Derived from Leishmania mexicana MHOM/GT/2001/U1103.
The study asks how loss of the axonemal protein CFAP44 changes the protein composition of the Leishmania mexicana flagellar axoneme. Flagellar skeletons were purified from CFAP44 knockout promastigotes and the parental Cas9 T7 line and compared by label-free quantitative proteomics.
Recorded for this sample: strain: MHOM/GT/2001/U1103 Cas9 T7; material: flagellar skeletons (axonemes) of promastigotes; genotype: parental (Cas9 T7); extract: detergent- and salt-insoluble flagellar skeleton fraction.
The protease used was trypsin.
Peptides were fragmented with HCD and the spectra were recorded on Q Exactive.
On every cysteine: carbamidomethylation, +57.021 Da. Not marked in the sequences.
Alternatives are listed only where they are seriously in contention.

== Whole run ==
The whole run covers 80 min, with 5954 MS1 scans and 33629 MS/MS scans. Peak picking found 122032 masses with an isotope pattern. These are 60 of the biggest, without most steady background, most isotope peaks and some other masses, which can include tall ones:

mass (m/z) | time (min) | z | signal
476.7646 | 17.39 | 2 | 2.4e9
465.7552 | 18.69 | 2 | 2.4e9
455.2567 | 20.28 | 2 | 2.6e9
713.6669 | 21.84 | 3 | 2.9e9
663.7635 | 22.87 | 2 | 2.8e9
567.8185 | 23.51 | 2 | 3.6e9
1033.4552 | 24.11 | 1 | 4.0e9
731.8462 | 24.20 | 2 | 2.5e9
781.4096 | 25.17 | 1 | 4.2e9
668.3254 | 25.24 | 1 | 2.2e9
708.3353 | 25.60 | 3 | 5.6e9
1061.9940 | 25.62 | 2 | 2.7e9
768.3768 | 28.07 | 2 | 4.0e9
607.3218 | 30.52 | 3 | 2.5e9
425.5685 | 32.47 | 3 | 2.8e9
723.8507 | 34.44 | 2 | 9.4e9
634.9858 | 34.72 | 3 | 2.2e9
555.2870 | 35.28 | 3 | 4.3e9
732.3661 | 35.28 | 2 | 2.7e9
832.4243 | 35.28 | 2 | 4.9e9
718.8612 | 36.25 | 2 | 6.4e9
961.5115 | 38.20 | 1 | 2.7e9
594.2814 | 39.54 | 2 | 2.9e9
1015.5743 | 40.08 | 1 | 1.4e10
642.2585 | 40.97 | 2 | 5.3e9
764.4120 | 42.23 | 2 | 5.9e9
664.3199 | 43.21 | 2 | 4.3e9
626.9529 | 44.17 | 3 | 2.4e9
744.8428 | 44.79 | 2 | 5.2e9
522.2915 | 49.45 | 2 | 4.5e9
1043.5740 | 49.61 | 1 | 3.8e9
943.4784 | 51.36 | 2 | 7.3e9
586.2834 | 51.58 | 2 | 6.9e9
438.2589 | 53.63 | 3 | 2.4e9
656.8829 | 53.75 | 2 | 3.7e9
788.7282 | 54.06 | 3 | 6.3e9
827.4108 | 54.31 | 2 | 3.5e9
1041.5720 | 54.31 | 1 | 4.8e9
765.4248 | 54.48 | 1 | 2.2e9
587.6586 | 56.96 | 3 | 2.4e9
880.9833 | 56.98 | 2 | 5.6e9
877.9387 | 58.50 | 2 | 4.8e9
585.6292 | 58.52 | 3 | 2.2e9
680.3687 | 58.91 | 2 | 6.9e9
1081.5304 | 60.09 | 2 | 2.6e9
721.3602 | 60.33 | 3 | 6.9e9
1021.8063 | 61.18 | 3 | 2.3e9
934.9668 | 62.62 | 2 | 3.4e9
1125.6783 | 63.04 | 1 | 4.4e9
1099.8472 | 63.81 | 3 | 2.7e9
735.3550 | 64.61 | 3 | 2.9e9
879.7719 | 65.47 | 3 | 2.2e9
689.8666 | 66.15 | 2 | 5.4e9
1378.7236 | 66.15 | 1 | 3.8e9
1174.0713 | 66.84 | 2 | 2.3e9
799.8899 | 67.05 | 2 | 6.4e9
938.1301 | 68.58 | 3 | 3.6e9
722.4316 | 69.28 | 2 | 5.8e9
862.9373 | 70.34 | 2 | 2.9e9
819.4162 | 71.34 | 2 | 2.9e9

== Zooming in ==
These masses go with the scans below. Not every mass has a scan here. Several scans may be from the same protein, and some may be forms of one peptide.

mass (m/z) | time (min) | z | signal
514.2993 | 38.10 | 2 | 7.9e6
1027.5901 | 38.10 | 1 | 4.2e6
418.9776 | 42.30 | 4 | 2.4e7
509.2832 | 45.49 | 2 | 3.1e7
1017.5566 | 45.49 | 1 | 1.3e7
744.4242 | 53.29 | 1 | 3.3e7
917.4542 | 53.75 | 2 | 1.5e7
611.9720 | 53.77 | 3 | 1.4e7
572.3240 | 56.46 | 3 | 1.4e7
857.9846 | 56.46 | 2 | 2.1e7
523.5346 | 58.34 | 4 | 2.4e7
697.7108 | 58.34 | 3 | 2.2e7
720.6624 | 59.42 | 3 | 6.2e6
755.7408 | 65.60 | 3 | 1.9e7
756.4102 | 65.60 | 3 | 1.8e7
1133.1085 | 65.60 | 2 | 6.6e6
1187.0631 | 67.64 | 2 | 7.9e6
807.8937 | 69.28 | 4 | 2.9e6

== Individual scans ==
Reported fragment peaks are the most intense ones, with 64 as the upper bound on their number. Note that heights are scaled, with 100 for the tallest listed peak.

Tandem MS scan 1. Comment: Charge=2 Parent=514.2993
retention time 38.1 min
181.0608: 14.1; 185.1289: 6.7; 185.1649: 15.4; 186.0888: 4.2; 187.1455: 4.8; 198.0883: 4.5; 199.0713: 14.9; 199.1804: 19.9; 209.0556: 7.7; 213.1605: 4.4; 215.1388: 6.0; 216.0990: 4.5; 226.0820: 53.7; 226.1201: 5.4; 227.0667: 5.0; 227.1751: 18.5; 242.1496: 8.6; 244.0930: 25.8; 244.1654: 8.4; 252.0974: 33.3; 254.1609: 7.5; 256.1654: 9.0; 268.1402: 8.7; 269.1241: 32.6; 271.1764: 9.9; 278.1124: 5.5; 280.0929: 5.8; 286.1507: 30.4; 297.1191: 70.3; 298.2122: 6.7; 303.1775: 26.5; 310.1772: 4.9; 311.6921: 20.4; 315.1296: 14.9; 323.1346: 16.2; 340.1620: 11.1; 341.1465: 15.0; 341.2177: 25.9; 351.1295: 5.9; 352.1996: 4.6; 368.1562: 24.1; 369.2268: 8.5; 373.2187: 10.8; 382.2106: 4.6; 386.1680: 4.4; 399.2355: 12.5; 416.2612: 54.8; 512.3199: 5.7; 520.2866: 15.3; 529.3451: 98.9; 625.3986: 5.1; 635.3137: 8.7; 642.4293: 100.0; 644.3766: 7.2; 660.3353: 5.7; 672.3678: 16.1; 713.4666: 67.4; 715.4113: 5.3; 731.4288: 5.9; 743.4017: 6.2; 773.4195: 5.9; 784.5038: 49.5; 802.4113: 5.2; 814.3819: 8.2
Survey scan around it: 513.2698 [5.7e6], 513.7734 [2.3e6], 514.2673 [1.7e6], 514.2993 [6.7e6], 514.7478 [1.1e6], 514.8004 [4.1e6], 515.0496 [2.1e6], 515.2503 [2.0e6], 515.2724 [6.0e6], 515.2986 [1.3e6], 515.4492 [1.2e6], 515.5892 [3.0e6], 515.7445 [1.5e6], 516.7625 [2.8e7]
Labelled peaks: 185.13 (int. AL); 186.09 (int. NA); 199.18 (int. LL-28); 216.10 (a2); 226.08 (b2-18); 227.07 (b2-17); 227.18 (int. LL); 242.15 (int. IQ); 244.09 (b2); 256.17 (int. AAL); 286.15 (y2-17); 297.12 (b3-18); 298.21 (int. ALL); 303.18 (y2); 315.13 (b3); 368.16 (b4-18); 386.17 (b4); 399.24 (y3-17); 416.26 (y3); 512.32 (y4-17); 529.35 (y4); 625.40 (y5-17); 642.43 (y5); 713.47 (y6); 784.50 (y7)
Match: ENAALLIQR - 99%
From: Uncharacterized protein (LMXM_09_1510, E9AN04)

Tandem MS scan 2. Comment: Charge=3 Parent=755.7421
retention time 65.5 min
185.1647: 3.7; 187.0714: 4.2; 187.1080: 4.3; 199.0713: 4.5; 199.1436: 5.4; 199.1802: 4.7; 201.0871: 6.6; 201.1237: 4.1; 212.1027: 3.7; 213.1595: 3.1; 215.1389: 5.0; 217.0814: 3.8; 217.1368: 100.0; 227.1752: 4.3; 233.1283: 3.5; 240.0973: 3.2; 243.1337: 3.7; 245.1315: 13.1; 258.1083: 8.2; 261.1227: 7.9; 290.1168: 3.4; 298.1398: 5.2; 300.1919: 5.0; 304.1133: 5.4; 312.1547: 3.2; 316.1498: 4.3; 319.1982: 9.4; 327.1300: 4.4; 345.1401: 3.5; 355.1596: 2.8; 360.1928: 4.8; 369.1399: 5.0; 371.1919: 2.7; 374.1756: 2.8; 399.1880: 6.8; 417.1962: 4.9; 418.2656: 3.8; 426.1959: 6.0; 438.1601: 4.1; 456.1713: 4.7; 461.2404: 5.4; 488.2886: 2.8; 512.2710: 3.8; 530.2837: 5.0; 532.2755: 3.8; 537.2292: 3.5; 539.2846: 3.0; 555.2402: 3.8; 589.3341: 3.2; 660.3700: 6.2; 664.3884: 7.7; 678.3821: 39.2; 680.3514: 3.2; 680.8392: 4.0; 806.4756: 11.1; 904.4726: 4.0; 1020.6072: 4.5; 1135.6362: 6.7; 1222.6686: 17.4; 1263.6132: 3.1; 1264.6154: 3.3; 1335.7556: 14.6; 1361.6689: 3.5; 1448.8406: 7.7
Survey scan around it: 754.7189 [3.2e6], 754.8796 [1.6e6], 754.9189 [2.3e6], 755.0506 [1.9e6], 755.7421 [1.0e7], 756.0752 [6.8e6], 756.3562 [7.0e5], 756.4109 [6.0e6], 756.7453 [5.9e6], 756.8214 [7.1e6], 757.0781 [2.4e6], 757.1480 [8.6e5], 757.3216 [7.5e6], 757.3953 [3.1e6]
Labelled peaks: 185.16 (int. VL-28); 187.07 (int. EG); 187.11 (int. SV); 199.07 (int. ES-18); 199.18 (int. LL-28); 201.09 (int. AE); 201.12 (y2-17); 213.16 (int. VL); 215.14 (int. TL); 217.08 (int. ES); 217.14 (a2); 227.18 (int. LL); 233.13 (int. PY-28); 240.10 (int. EGA-18); 243.13 (int. IE); 245.13 (b2); 258.11 (int. EGA); 261.12 (int. PY); 298.14 (int. ESV-18); 300.19 (int. SVL); 304.11 (int. SDT); 316.15 (int. ESV); 319.20 (y3); 345.14 (int. GAES); 360.19 (int. PYV); 371.19 (int. IEGA); 374.18 (b3); 417.20 (int. LSDT); 418.27 (y4); 461.24 (int. PYVT); 488.29 (int. KPYV); 532.28 (int. PYVTA); 660.37 (y6-18); 678.38 (y6); 806.48 (y7); 1020.61 (y9); 1135.64 (y10); 1222.67 (y11); 1335.76 (y12); 1448.84 (y13)
Match: MIEGAESVLLSDTLKPYVTAK - 99%
From: Uncharacterized protein (LMXM_09_1510, E9AN04)

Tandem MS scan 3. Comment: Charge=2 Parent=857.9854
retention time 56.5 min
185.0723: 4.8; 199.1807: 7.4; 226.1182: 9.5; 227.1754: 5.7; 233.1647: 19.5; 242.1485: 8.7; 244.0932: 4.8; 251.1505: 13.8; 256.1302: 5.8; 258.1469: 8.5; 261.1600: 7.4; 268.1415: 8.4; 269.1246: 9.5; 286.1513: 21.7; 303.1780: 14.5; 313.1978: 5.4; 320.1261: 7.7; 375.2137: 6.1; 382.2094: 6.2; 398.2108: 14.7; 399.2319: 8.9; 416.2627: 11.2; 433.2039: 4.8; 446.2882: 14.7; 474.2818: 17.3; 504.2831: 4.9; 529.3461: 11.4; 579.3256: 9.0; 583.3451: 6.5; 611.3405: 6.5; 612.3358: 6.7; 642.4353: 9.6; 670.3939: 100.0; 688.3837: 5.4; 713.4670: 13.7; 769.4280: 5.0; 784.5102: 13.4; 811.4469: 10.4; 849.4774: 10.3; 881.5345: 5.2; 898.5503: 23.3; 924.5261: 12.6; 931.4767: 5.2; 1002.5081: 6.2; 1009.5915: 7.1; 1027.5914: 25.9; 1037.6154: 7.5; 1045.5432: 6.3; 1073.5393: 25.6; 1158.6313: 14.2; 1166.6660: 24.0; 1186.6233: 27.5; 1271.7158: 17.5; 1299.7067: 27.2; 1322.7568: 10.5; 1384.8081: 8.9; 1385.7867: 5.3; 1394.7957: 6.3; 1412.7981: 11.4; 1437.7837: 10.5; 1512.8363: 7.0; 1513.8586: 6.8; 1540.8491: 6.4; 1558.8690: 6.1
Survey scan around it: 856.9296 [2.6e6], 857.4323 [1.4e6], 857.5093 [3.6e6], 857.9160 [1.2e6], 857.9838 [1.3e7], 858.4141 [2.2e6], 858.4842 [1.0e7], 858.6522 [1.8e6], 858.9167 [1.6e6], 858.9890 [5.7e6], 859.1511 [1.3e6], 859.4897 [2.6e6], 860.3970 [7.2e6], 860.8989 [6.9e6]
Against scan 1, the neutral mass is about 687.37 Da heavier. Recurring here: that scan's y2, y3, y4, y5, y6 and y7. Shifted by that mass: that scan's b3 to 1002.51 (b9 here), b4 to 1073.54 (b10 here).
Labelled peaks: 199.18 (int. LL-28); 227.18 (int. LL); 233.16 (a2); 242.15 (int. IQ); 244.09 (int. EN); 261.16 (b2); 286.15 (y2-17); 303.18 (y2); 313.20 (int. GVR); 320.13 (int. FDG); 399.23 (y3-17); 416.26 (y3); 433.20 (b4); 529.35 (y4); 583.35 (y10-18(2+)); 642.44 (y5); 670.39 (y12(2+)); 688.38 (b6); 713.47 (y6); 784.51 (y7); 849.48 (precursor-17(2+)); 898.55 (y8); 1002.51 (b9); 1009.59 (y9-18); 1027.59 (y9); 1045.54 (a10); 1073.54 (b10); 1158.63 (a11); 1166.67 (y10-17); 1186.62 (b11); 1271.72 (a12); 1299.71 (b12); 1322.76 (y12-17); 1394.80 (b13-18); 1412.80 (b13); 1437.78 (y13-17); 1540.85 (b14)
Match: LFDGVRENAALLIQR - 99%
From: Uncharacterized protein (LMXM_09_1510, E9AN04)

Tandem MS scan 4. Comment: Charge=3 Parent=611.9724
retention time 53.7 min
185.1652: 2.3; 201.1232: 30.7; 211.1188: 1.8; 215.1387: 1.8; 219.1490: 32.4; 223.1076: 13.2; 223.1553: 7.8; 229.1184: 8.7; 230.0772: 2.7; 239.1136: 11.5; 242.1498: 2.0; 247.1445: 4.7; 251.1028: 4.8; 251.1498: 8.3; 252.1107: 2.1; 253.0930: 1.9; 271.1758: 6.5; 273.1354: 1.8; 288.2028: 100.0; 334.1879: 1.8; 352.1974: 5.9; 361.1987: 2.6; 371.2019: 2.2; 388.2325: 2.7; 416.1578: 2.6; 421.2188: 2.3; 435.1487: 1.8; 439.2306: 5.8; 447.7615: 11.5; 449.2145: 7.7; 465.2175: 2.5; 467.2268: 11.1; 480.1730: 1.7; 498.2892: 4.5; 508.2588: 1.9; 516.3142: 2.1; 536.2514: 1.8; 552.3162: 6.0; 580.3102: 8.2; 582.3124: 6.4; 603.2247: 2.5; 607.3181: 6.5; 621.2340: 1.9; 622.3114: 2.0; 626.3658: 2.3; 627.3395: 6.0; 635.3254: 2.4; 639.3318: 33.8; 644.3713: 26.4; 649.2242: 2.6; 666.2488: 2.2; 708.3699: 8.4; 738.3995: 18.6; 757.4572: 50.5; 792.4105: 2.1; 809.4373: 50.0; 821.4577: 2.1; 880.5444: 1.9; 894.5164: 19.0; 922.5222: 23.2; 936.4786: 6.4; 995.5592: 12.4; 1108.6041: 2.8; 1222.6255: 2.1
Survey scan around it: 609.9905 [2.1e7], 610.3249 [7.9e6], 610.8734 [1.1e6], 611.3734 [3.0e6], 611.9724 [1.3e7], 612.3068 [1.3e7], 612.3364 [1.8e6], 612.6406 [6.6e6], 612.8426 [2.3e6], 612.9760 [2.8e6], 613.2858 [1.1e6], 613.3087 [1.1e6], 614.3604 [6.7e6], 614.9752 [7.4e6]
Labelled peaks: 219.15 (a2); 247.14 (b2); 252.11 (int. GGH); 371.20 (y3-17); 388.23 (y3); 416.16 (int. DNW); 480.17 (int. SYDN); 508.26 (y4-17); 582.31 (y5); 622.31 (y6-17); 639.33 (y6); 738.40 (y7); 792.41 (y8-17); 809.44 (y8); 922.52 (y9); 1108.60 (y10)
Match: FVSYDNWIAVGGHNVR - 99%
From: Uncharacterized protein (LMXM_09_1510, E9AN04)

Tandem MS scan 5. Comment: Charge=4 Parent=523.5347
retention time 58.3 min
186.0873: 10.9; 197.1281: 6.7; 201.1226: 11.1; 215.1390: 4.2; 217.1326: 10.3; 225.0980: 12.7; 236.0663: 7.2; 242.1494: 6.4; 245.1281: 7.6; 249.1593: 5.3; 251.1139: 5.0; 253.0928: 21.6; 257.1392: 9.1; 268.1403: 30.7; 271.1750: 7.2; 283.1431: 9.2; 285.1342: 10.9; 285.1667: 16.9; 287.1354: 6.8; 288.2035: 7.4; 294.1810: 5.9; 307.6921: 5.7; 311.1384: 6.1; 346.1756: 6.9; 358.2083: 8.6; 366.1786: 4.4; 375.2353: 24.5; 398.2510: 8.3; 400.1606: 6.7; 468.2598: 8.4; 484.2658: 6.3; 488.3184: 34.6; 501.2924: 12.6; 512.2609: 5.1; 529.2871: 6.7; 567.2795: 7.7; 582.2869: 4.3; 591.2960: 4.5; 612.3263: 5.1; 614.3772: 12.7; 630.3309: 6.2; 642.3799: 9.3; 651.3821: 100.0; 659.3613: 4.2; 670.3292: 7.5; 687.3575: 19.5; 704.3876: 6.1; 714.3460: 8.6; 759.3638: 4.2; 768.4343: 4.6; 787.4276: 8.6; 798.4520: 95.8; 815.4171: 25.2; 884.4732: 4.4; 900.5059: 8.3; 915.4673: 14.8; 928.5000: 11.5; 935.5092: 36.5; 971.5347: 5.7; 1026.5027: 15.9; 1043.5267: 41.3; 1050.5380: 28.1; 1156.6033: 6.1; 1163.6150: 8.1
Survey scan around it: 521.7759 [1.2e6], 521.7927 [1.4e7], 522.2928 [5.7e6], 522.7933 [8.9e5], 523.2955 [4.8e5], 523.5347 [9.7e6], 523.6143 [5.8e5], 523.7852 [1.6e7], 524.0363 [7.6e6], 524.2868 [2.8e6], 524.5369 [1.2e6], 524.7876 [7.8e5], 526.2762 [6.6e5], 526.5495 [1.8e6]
Labelled peaks: 186.09 (int. GQ); 201.12 (int. LS); 217.13 (int. PF-28); 225.10 (int. DH-28); 242.15 (b2); 245.13 (int. PF); 253.09 (int. DH); 257.14 (int. HF-28); 271.18 (y2-17); 283.14 (int. FY-28); 285.13 (int. HF); 285.17 (int. QR); 287.14 (int. TGQ); 288.20 (y2); 311.14 (int. FY); 346.18 (int. PFT); 358.21 (y3-17); 366.18 (int. IDH); 375.24 (y3); 398.25 (b3); 400.16 (int. DHF); 468.26 (y7(2+)); 488.32 (y4); 529.29 (int. QRPF); 651.38 (y5); 798.45 (y6); 900.51 (a8); 928.50 (b8); 935.51 (y7); 1050.54 (y8); 1156.60 (b10); 1163.62 (y9)
Match: IQRPFTGQIDHFYLSLR - 99%
From: Uncharacterized protein (LMXM_09_1510, E9AN04)

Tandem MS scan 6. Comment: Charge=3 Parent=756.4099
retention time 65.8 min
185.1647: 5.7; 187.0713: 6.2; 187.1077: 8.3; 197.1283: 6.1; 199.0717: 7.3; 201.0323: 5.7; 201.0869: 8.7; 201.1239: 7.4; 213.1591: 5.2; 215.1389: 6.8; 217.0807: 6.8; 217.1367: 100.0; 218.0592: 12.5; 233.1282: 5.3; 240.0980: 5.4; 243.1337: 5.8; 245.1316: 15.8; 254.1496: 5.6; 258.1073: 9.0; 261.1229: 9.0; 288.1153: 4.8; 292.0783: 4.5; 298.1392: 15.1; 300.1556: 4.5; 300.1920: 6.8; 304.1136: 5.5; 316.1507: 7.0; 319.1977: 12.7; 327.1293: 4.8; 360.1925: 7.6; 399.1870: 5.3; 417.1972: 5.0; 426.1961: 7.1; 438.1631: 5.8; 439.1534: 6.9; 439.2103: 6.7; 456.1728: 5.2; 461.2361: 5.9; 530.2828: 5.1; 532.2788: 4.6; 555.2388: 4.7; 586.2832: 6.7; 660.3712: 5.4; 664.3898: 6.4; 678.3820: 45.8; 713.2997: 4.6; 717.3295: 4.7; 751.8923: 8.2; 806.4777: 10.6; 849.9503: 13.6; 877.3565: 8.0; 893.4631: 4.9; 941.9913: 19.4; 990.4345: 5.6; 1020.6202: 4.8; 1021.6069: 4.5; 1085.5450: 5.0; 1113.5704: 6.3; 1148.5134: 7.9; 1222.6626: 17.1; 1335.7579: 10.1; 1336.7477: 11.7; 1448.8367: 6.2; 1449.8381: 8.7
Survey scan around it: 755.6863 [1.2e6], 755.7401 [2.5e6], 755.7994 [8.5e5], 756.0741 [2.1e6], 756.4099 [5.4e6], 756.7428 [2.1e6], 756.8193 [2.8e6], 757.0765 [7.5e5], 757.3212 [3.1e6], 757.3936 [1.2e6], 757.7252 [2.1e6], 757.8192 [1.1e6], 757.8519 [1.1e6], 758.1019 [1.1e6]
Labelled peaks: 201.12 (y2-17); 217.14 (a2); 240.10 (int. EGA-18); 245.13 (b2); 258.11 (int. EGA); 298.14 (int. ESV-18); 300.16 (int. IEG); 300.19 (int. SVL); 304.11 (int. SDT); 316.15 (int. ESV); 319.20 (y3); 360.19 (int. PYV); 417.20 (int. LSDT); 461.24 (int. PYVT); 532.28 (int. PYVTA); 660.37 (y6-18); 678.38 (y6); 806.48 (y7); 1222.66 (y11); 1335.76 (y12); 1448.84 (y13); 1449.84 (y13 M+1)
Match: MIEGAESVLLSDTLKPYVTAK picked at isotope +2 - 90%
From: Uncharacterized protein (LMXM_09_1510, E9AN04)

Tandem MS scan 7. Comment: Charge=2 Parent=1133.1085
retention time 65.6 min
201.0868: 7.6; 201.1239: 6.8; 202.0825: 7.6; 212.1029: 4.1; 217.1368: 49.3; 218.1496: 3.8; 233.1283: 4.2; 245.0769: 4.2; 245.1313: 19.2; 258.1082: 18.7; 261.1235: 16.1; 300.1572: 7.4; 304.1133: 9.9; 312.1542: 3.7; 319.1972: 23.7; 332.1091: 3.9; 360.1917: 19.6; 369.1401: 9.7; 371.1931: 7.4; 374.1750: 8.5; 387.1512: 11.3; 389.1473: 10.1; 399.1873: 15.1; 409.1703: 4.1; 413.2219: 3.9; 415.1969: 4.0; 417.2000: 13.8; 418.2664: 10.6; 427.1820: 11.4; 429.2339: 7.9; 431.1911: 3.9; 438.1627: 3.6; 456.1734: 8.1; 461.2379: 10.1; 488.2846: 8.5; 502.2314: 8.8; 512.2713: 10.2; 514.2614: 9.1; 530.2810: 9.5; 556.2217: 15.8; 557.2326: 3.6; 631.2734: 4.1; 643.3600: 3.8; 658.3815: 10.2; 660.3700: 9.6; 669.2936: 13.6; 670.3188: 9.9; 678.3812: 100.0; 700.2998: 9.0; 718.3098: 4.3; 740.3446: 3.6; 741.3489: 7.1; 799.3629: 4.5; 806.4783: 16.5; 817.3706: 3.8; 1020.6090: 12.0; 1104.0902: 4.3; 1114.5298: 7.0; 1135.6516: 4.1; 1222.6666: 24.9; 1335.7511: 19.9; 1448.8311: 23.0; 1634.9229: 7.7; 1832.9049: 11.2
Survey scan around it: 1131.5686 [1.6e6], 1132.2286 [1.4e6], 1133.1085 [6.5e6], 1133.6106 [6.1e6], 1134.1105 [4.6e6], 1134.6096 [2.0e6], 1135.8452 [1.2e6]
The same neutral mass as scan 2, in a different charge state and at about the same time. Recurring here: scan 2's y3, y4, y6, y7, y9, y11, y12 and y13.
Labelled peaks: 201.09 (int. AE); 201.12 (y2-17); 217.14 (a2); 218.15 (y2); 233.13 (int. PY-28); 245.13 (b2); 258.11 (int. EGA); 261.12 (int. PY); 300.16 (int. IEG); 304.11 (int. SDT); 319.20 (y3); 360.19 (int. PYV); 371.19 (int. IEGA); 374.18 (b3); 387.15 (int. EGAE); 417.20 (int. LSDT); 418.27 (y4); 429.23 (int. ESVL); 431.19 (b4); 461.24 (int. PYVT); 488.28 (int. KPYV); 502.23 (b5); 631.27 (b6); 660.37 (y6-18); 678.38 (y6); 700.30 (b7-18); 718.31 (b7); 799.36 (b8-18); 806.48 (y7); 817.37 (b8); 1020.61 (y9); 1222.67 (y11); 1335.75 (y12); 1448.83 (y13); 1634.92 (y15)
Match: MIEGAESVLLSDTLKPYVTAK - 99%
From: Uncharacterized protein (LMXM_09_1510, E9AN04)

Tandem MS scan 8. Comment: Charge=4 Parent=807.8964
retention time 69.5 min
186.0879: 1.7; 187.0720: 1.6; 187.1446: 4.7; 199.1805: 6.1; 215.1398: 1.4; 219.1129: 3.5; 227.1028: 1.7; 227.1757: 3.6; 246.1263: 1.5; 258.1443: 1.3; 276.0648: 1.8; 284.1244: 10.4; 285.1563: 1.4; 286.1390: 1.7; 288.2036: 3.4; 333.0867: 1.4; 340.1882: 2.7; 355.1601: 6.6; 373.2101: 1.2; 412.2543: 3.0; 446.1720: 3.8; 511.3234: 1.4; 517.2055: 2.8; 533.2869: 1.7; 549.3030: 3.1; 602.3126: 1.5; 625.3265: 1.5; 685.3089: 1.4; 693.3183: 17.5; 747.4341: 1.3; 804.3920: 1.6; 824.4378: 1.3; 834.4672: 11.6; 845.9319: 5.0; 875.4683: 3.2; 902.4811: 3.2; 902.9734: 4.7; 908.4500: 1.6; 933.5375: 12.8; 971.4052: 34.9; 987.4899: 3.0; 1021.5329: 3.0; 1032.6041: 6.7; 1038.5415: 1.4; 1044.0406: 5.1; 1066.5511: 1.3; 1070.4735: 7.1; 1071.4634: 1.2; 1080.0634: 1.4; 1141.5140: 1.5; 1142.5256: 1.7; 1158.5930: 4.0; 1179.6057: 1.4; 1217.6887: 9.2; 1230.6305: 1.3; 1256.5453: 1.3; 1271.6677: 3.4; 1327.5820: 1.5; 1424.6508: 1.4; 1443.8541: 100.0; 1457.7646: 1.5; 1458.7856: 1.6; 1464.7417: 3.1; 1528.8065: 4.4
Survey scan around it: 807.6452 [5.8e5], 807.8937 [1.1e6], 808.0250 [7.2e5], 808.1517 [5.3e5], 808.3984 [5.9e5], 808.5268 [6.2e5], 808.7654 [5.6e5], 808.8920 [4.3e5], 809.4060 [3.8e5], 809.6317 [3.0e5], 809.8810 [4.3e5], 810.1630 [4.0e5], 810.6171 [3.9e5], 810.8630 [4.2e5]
Labelled peaks: 258.14 (a3); 284.12 (int. PAD); 286.14 (b3); 288.20 (y2); 333.09 (int. GDC); 340.19 (int. PEL); 355.16 (int. PADA); 446.17 (b4); 533.29 (y4); 693.32 (y5); 845.93 (b15(2+)); 902.48 (b16(2+)); 971.41 (y7); 1038.54 (a10); 1044.04 (b19(2+)); 1066.55 (b10); 1070.47 (y8); 1141.51 (y9); 1142.53 (y9 M+1); 1179.61 (b11); 1256.55 (y10); 1327.58 (y11); 1424.65 (y12); 1464.74 (b13)
Match: IGDCLASVLHIREPELPADAVYDCNMLR picked at isotope +1 - 99%
From: Uncharacterized protein (LMXM_09_1510, E9AN04)

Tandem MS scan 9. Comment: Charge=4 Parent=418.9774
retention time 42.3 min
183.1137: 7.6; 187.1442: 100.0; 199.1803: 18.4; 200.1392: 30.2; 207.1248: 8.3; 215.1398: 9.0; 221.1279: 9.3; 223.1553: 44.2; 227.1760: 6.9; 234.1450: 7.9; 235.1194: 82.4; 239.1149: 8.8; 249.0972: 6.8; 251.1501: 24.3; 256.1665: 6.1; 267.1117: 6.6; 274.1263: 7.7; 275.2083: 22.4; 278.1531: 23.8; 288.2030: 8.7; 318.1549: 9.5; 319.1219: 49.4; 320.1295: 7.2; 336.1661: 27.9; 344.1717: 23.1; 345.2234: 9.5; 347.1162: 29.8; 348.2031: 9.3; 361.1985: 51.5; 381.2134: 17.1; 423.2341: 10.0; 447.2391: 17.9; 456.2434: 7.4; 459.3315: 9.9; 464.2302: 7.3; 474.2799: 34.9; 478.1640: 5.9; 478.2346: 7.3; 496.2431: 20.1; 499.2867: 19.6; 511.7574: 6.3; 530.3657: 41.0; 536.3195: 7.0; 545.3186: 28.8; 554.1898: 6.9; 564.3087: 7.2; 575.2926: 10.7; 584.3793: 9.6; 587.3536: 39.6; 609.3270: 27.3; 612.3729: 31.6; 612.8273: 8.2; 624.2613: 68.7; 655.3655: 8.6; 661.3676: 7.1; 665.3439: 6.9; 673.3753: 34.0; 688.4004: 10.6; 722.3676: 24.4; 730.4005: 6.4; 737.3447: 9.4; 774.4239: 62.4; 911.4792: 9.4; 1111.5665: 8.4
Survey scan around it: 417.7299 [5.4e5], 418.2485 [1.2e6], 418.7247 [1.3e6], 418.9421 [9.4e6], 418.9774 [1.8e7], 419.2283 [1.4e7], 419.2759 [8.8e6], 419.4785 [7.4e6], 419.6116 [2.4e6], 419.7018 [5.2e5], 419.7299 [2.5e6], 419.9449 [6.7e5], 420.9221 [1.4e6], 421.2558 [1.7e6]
Labelled peaks: 318.15 (b3-18); 336.17 (b3); 344.17 (y2-17); 348.20 (int. PHI); 361.20 (y2); 447.24 (y7-18(2+)); 456.24 (y7(2+)); 474.28 (y3); 511.76 (y8-18(2+)); 545.32 (y4); 612.83 (y10(2+)); 661.37 (int. PHILAE); 673.38 (y5); 774.42 (y6); 911.48 (y7); 1111.57 (y9)
Match: TPHILAEHTQALWR - 99%
From: Uncharacterized protein (LMXM_09_1510, E9AN04)
Probably mixed in: KIDAALIAAIKK (3+, m/z 418.94): 275.21 (y2); 459.33 (y4); 499.29 (b5); 530.37 (y5); 612.37 (b6)

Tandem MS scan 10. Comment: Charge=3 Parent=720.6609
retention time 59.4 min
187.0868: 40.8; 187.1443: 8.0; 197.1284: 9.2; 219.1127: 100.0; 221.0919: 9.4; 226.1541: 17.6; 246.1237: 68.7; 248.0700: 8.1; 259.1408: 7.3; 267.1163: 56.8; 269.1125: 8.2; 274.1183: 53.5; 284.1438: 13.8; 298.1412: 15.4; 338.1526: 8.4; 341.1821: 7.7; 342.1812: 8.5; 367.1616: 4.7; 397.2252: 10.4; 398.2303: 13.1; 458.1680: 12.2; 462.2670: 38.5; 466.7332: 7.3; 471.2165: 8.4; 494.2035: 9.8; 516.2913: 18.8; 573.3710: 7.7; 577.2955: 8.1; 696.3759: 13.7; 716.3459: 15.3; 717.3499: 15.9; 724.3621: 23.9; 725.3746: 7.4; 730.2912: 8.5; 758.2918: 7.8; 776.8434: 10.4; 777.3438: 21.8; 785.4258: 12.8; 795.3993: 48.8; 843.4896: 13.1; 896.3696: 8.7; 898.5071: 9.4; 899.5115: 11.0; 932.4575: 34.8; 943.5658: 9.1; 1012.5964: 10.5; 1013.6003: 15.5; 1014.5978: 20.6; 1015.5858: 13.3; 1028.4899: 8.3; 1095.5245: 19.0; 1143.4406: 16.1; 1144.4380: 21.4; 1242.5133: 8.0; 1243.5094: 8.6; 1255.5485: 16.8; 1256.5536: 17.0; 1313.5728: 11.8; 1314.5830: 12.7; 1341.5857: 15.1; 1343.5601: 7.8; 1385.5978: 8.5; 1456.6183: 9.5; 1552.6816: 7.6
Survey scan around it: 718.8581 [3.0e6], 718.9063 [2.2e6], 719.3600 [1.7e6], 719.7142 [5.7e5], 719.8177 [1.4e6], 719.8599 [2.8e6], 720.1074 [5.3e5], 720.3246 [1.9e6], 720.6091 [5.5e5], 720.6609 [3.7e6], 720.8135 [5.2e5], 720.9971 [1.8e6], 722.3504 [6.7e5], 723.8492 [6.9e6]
Labelled peaks: 246.12 (a2); 259.14 (y2-17); 274.12 (b2); 298.14 (int. PAE); 458.17 (int. PAEC); 462.27 (y4); 466.73 (y8(2+)); 494.20 (b4); 577.30 (y5); 724.36 (y6); 758.29 (int. PAECYH); 776.84 (y13(2+)); 777.34 (y13(2+) M+1); 795.40 (y7); 932.46 (y8); 1095.52 (y9); 1255.55 (y10); 1256.55 (y10 M+1); 1552.68 (y13)
Match: SWYGLPAECYHAFDSVTR picked at isotope +1 - 99%
From: Uncharacterized protein (LMXM_09_1510, E9AN04)

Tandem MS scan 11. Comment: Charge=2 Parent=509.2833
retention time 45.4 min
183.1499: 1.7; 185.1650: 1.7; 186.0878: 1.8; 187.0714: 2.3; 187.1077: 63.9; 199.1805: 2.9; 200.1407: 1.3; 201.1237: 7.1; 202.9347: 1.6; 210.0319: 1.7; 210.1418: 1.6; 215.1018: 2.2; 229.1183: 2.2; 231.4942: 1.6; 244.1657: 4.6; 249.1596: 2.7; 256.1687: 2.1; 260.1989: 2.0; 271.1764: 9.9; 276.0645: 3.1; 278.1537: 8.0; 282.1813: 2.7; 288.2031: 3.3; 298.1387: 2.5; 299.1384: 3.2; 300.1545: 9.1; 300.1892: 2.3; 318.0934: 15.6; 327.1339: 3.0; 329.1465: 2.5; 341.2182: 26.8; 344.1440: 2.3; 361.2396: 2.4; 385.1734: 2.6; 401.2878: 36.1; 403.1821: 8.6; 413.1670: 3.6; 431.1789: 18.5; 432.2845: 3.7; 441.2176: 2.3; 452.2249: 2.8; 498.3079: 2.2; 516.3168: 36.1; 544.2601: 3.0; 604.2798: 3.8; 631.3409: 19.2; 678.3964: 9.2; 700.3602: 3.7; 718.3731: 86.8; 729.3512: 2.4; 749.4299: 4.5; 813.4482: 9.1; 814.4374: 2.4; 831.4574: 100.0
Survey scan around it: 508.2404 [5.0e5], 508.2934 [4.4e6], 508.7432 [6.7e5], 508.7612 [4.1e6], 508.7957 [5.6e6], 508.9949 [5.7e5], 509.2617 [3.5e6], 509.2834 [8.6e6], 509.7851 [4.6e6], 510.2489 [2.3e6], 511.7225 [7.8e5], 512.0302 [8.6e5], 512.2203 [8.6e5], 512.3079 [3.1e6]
Labelled peaks: 187.11 (b2); 201.12 (int. LS); 229.12 (int. DI); 271.18 (y2-17); 282.18 (b3-18); 288.20 (y2); 300.19 (b3); 318.09 (int. SDD); 344.14 (int. DDI); 401.29 (y3); 431.18 (int. LSDD); 498.31 (y4-18); 516.32 (y4); 631.34 (y5); 700.36 (y6-18); 718.37 (y6); 813.45 (y7-18); 814.44 (y7-17); 831.46 (y7)
Match: SVLSDDIIR - 99%
From: Uncharacterized protein (LMXM_09_1510, E9AN04)

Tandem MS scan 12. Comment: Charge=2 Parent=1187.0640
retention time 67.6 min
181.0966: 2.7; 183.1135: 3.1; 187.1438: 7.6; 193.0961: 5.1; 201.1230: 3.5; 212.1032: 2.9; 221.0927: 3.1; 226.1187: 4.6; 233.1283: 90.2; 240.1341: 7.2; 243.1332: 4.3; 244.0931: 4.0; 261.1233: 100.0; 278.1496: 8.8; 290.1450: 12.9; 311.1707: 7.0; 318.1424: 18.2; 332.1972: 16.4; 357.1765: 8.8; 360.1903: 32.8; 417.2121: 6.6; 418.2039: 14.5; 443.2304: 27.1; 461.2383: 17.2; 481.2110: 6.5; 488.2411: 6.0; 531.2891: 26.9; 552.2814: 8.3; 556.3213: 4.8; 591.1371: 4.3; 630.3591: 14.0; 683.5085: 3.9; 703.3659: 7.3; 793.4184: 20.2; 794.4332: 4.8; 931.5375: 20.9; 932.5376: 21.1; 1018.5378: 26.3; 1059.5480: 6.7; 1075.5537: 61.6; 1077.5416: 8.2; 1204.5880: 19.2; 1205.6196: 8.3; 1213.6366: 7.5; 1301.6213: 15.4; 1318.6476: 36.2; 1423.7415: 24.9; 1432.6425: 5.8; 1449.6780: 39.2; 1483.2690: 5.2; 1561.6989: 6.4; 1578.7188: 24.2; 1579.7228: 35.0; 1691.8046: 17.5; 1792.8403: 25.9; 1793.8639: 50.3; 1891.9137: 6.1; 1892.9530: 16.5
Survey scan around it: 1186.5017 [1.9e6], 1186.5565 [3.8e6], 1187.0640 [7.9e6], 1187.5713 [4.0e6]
Labelled peaks: 183.11 (int. VT-18); 193.10 (a2); 201.12 (int. VT); 212.10 (int. GPG); 221.09 (b2); 226.12 (int. PGA); 233.13 (int. YP-28); 243.13 (int. LE); 244.09 (int. NE); 261.12 (int. YP); 290.15 (y2); 318.14 (b3); 357.18 (int. LQD); 360.19 (int. PYV); 418.20 (y3); 461.24 (int. PYVT); 481.21 (b4); 531.29 (y4); 630.36 (y5); 703.37 (int. PYVTLE); 793.42 (y6); 1018.54 (y9); 1075.55 (y10); 1204.59 (y11); 1301.62 (y12-17); 1318.65 (y12); 1432.64 (y13-17); 1449.68 (y13); 1561.70 (b15-18); 1578.72 (y14); 1579.72 (b15); 1691.80 (y15); 1792.84 (y16); 1891.91 (y17)
Match: GYPYVTLEMNEGPGAYVLQDR picked at isotope +1 - 99%
From: Uncharacterized protein (LMXM_09_1510, E9AN04)

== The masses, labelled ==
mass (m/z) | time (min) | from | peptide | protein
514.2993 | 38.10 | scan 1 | ENAALLIQR | Uncharacterized protein (E9AN04)
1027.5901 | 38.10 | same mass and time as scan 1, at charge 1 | ENAALLIQR | Uncharacterized protein (E9AN04)
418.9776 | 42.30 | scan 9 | TPHILAEHTQALWR | Uncharacterized protein (E9AN04)
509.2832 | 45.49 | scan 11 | SVLSDDIIR | Uncharacterized protein (E9AN04)
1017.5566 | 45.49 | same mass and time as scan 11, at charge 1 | SVLSDDIIR | Uncharacterized protein (E9AN04)
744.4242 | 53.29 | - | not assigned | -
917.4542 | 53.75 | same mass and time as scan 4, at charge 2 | FVSYDNWIAVGGHNVR | Uncharacterized protein (E9AN04)
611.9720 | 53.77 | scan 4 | FVSYDNWIAVGGHNVR | Uncharacterized protein (E9AN04)
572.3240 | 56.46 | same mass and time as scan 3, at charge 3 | LFDGVRENAALLIQR | Uncharacterized protein (E9AN04)
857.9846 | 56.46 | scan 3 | LFDGVRENAALLIQR | Uncharacterized protein (E9AN04)
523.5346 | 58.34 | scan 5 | IQRPFTGQIDHFYLSLR | Uncharacterized protein (E9AN04)
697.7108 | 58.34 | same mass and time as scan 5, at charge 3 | IQRPFTGQIDHFYLSLR | Uncharacterized protein (E9AN04)
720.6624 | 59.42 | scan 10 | SWYGLPAECYHAFDSVTR picked at isotope +1 | Uncharacterized protein (E9AN04)
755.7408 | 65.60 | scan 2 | MIEGAESVLLSDTLKPYVTAK | Uncharacterized protein (E9AN04)
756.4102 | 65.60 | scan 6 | MIEGAESVLLSDTLKPYVTAK picked at isotope +2 | Uncharacterized protein (E9AN04)
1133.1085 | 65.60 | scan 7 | MIEGAESVLLSDTLKPYVTAK | Uncharacterized protein (E9AN04)
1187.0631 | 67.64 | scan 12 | GYPYVTLEMNEGPGAYVLQDR picked at isotope +1 | Uncharacterized protein (E9AN04)
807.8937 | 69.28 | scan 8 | IGDCLASVLHIREPELPADAVYDCNMLR picked at isotope +1 | Uncharacterized protein (E9AN04)

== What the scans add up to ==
- Scans 1, 2, 3, 4, 5, 6, 7, 8, 9, 10, 11 and 12: 10 peptides of Uncharacterized protein (LMXM_09_1510, E9AN04). These scans cover residues 584-599, 603-640, 726-757, 781-808, 829-849, 859-867 and 920-934 of its 1544 residues.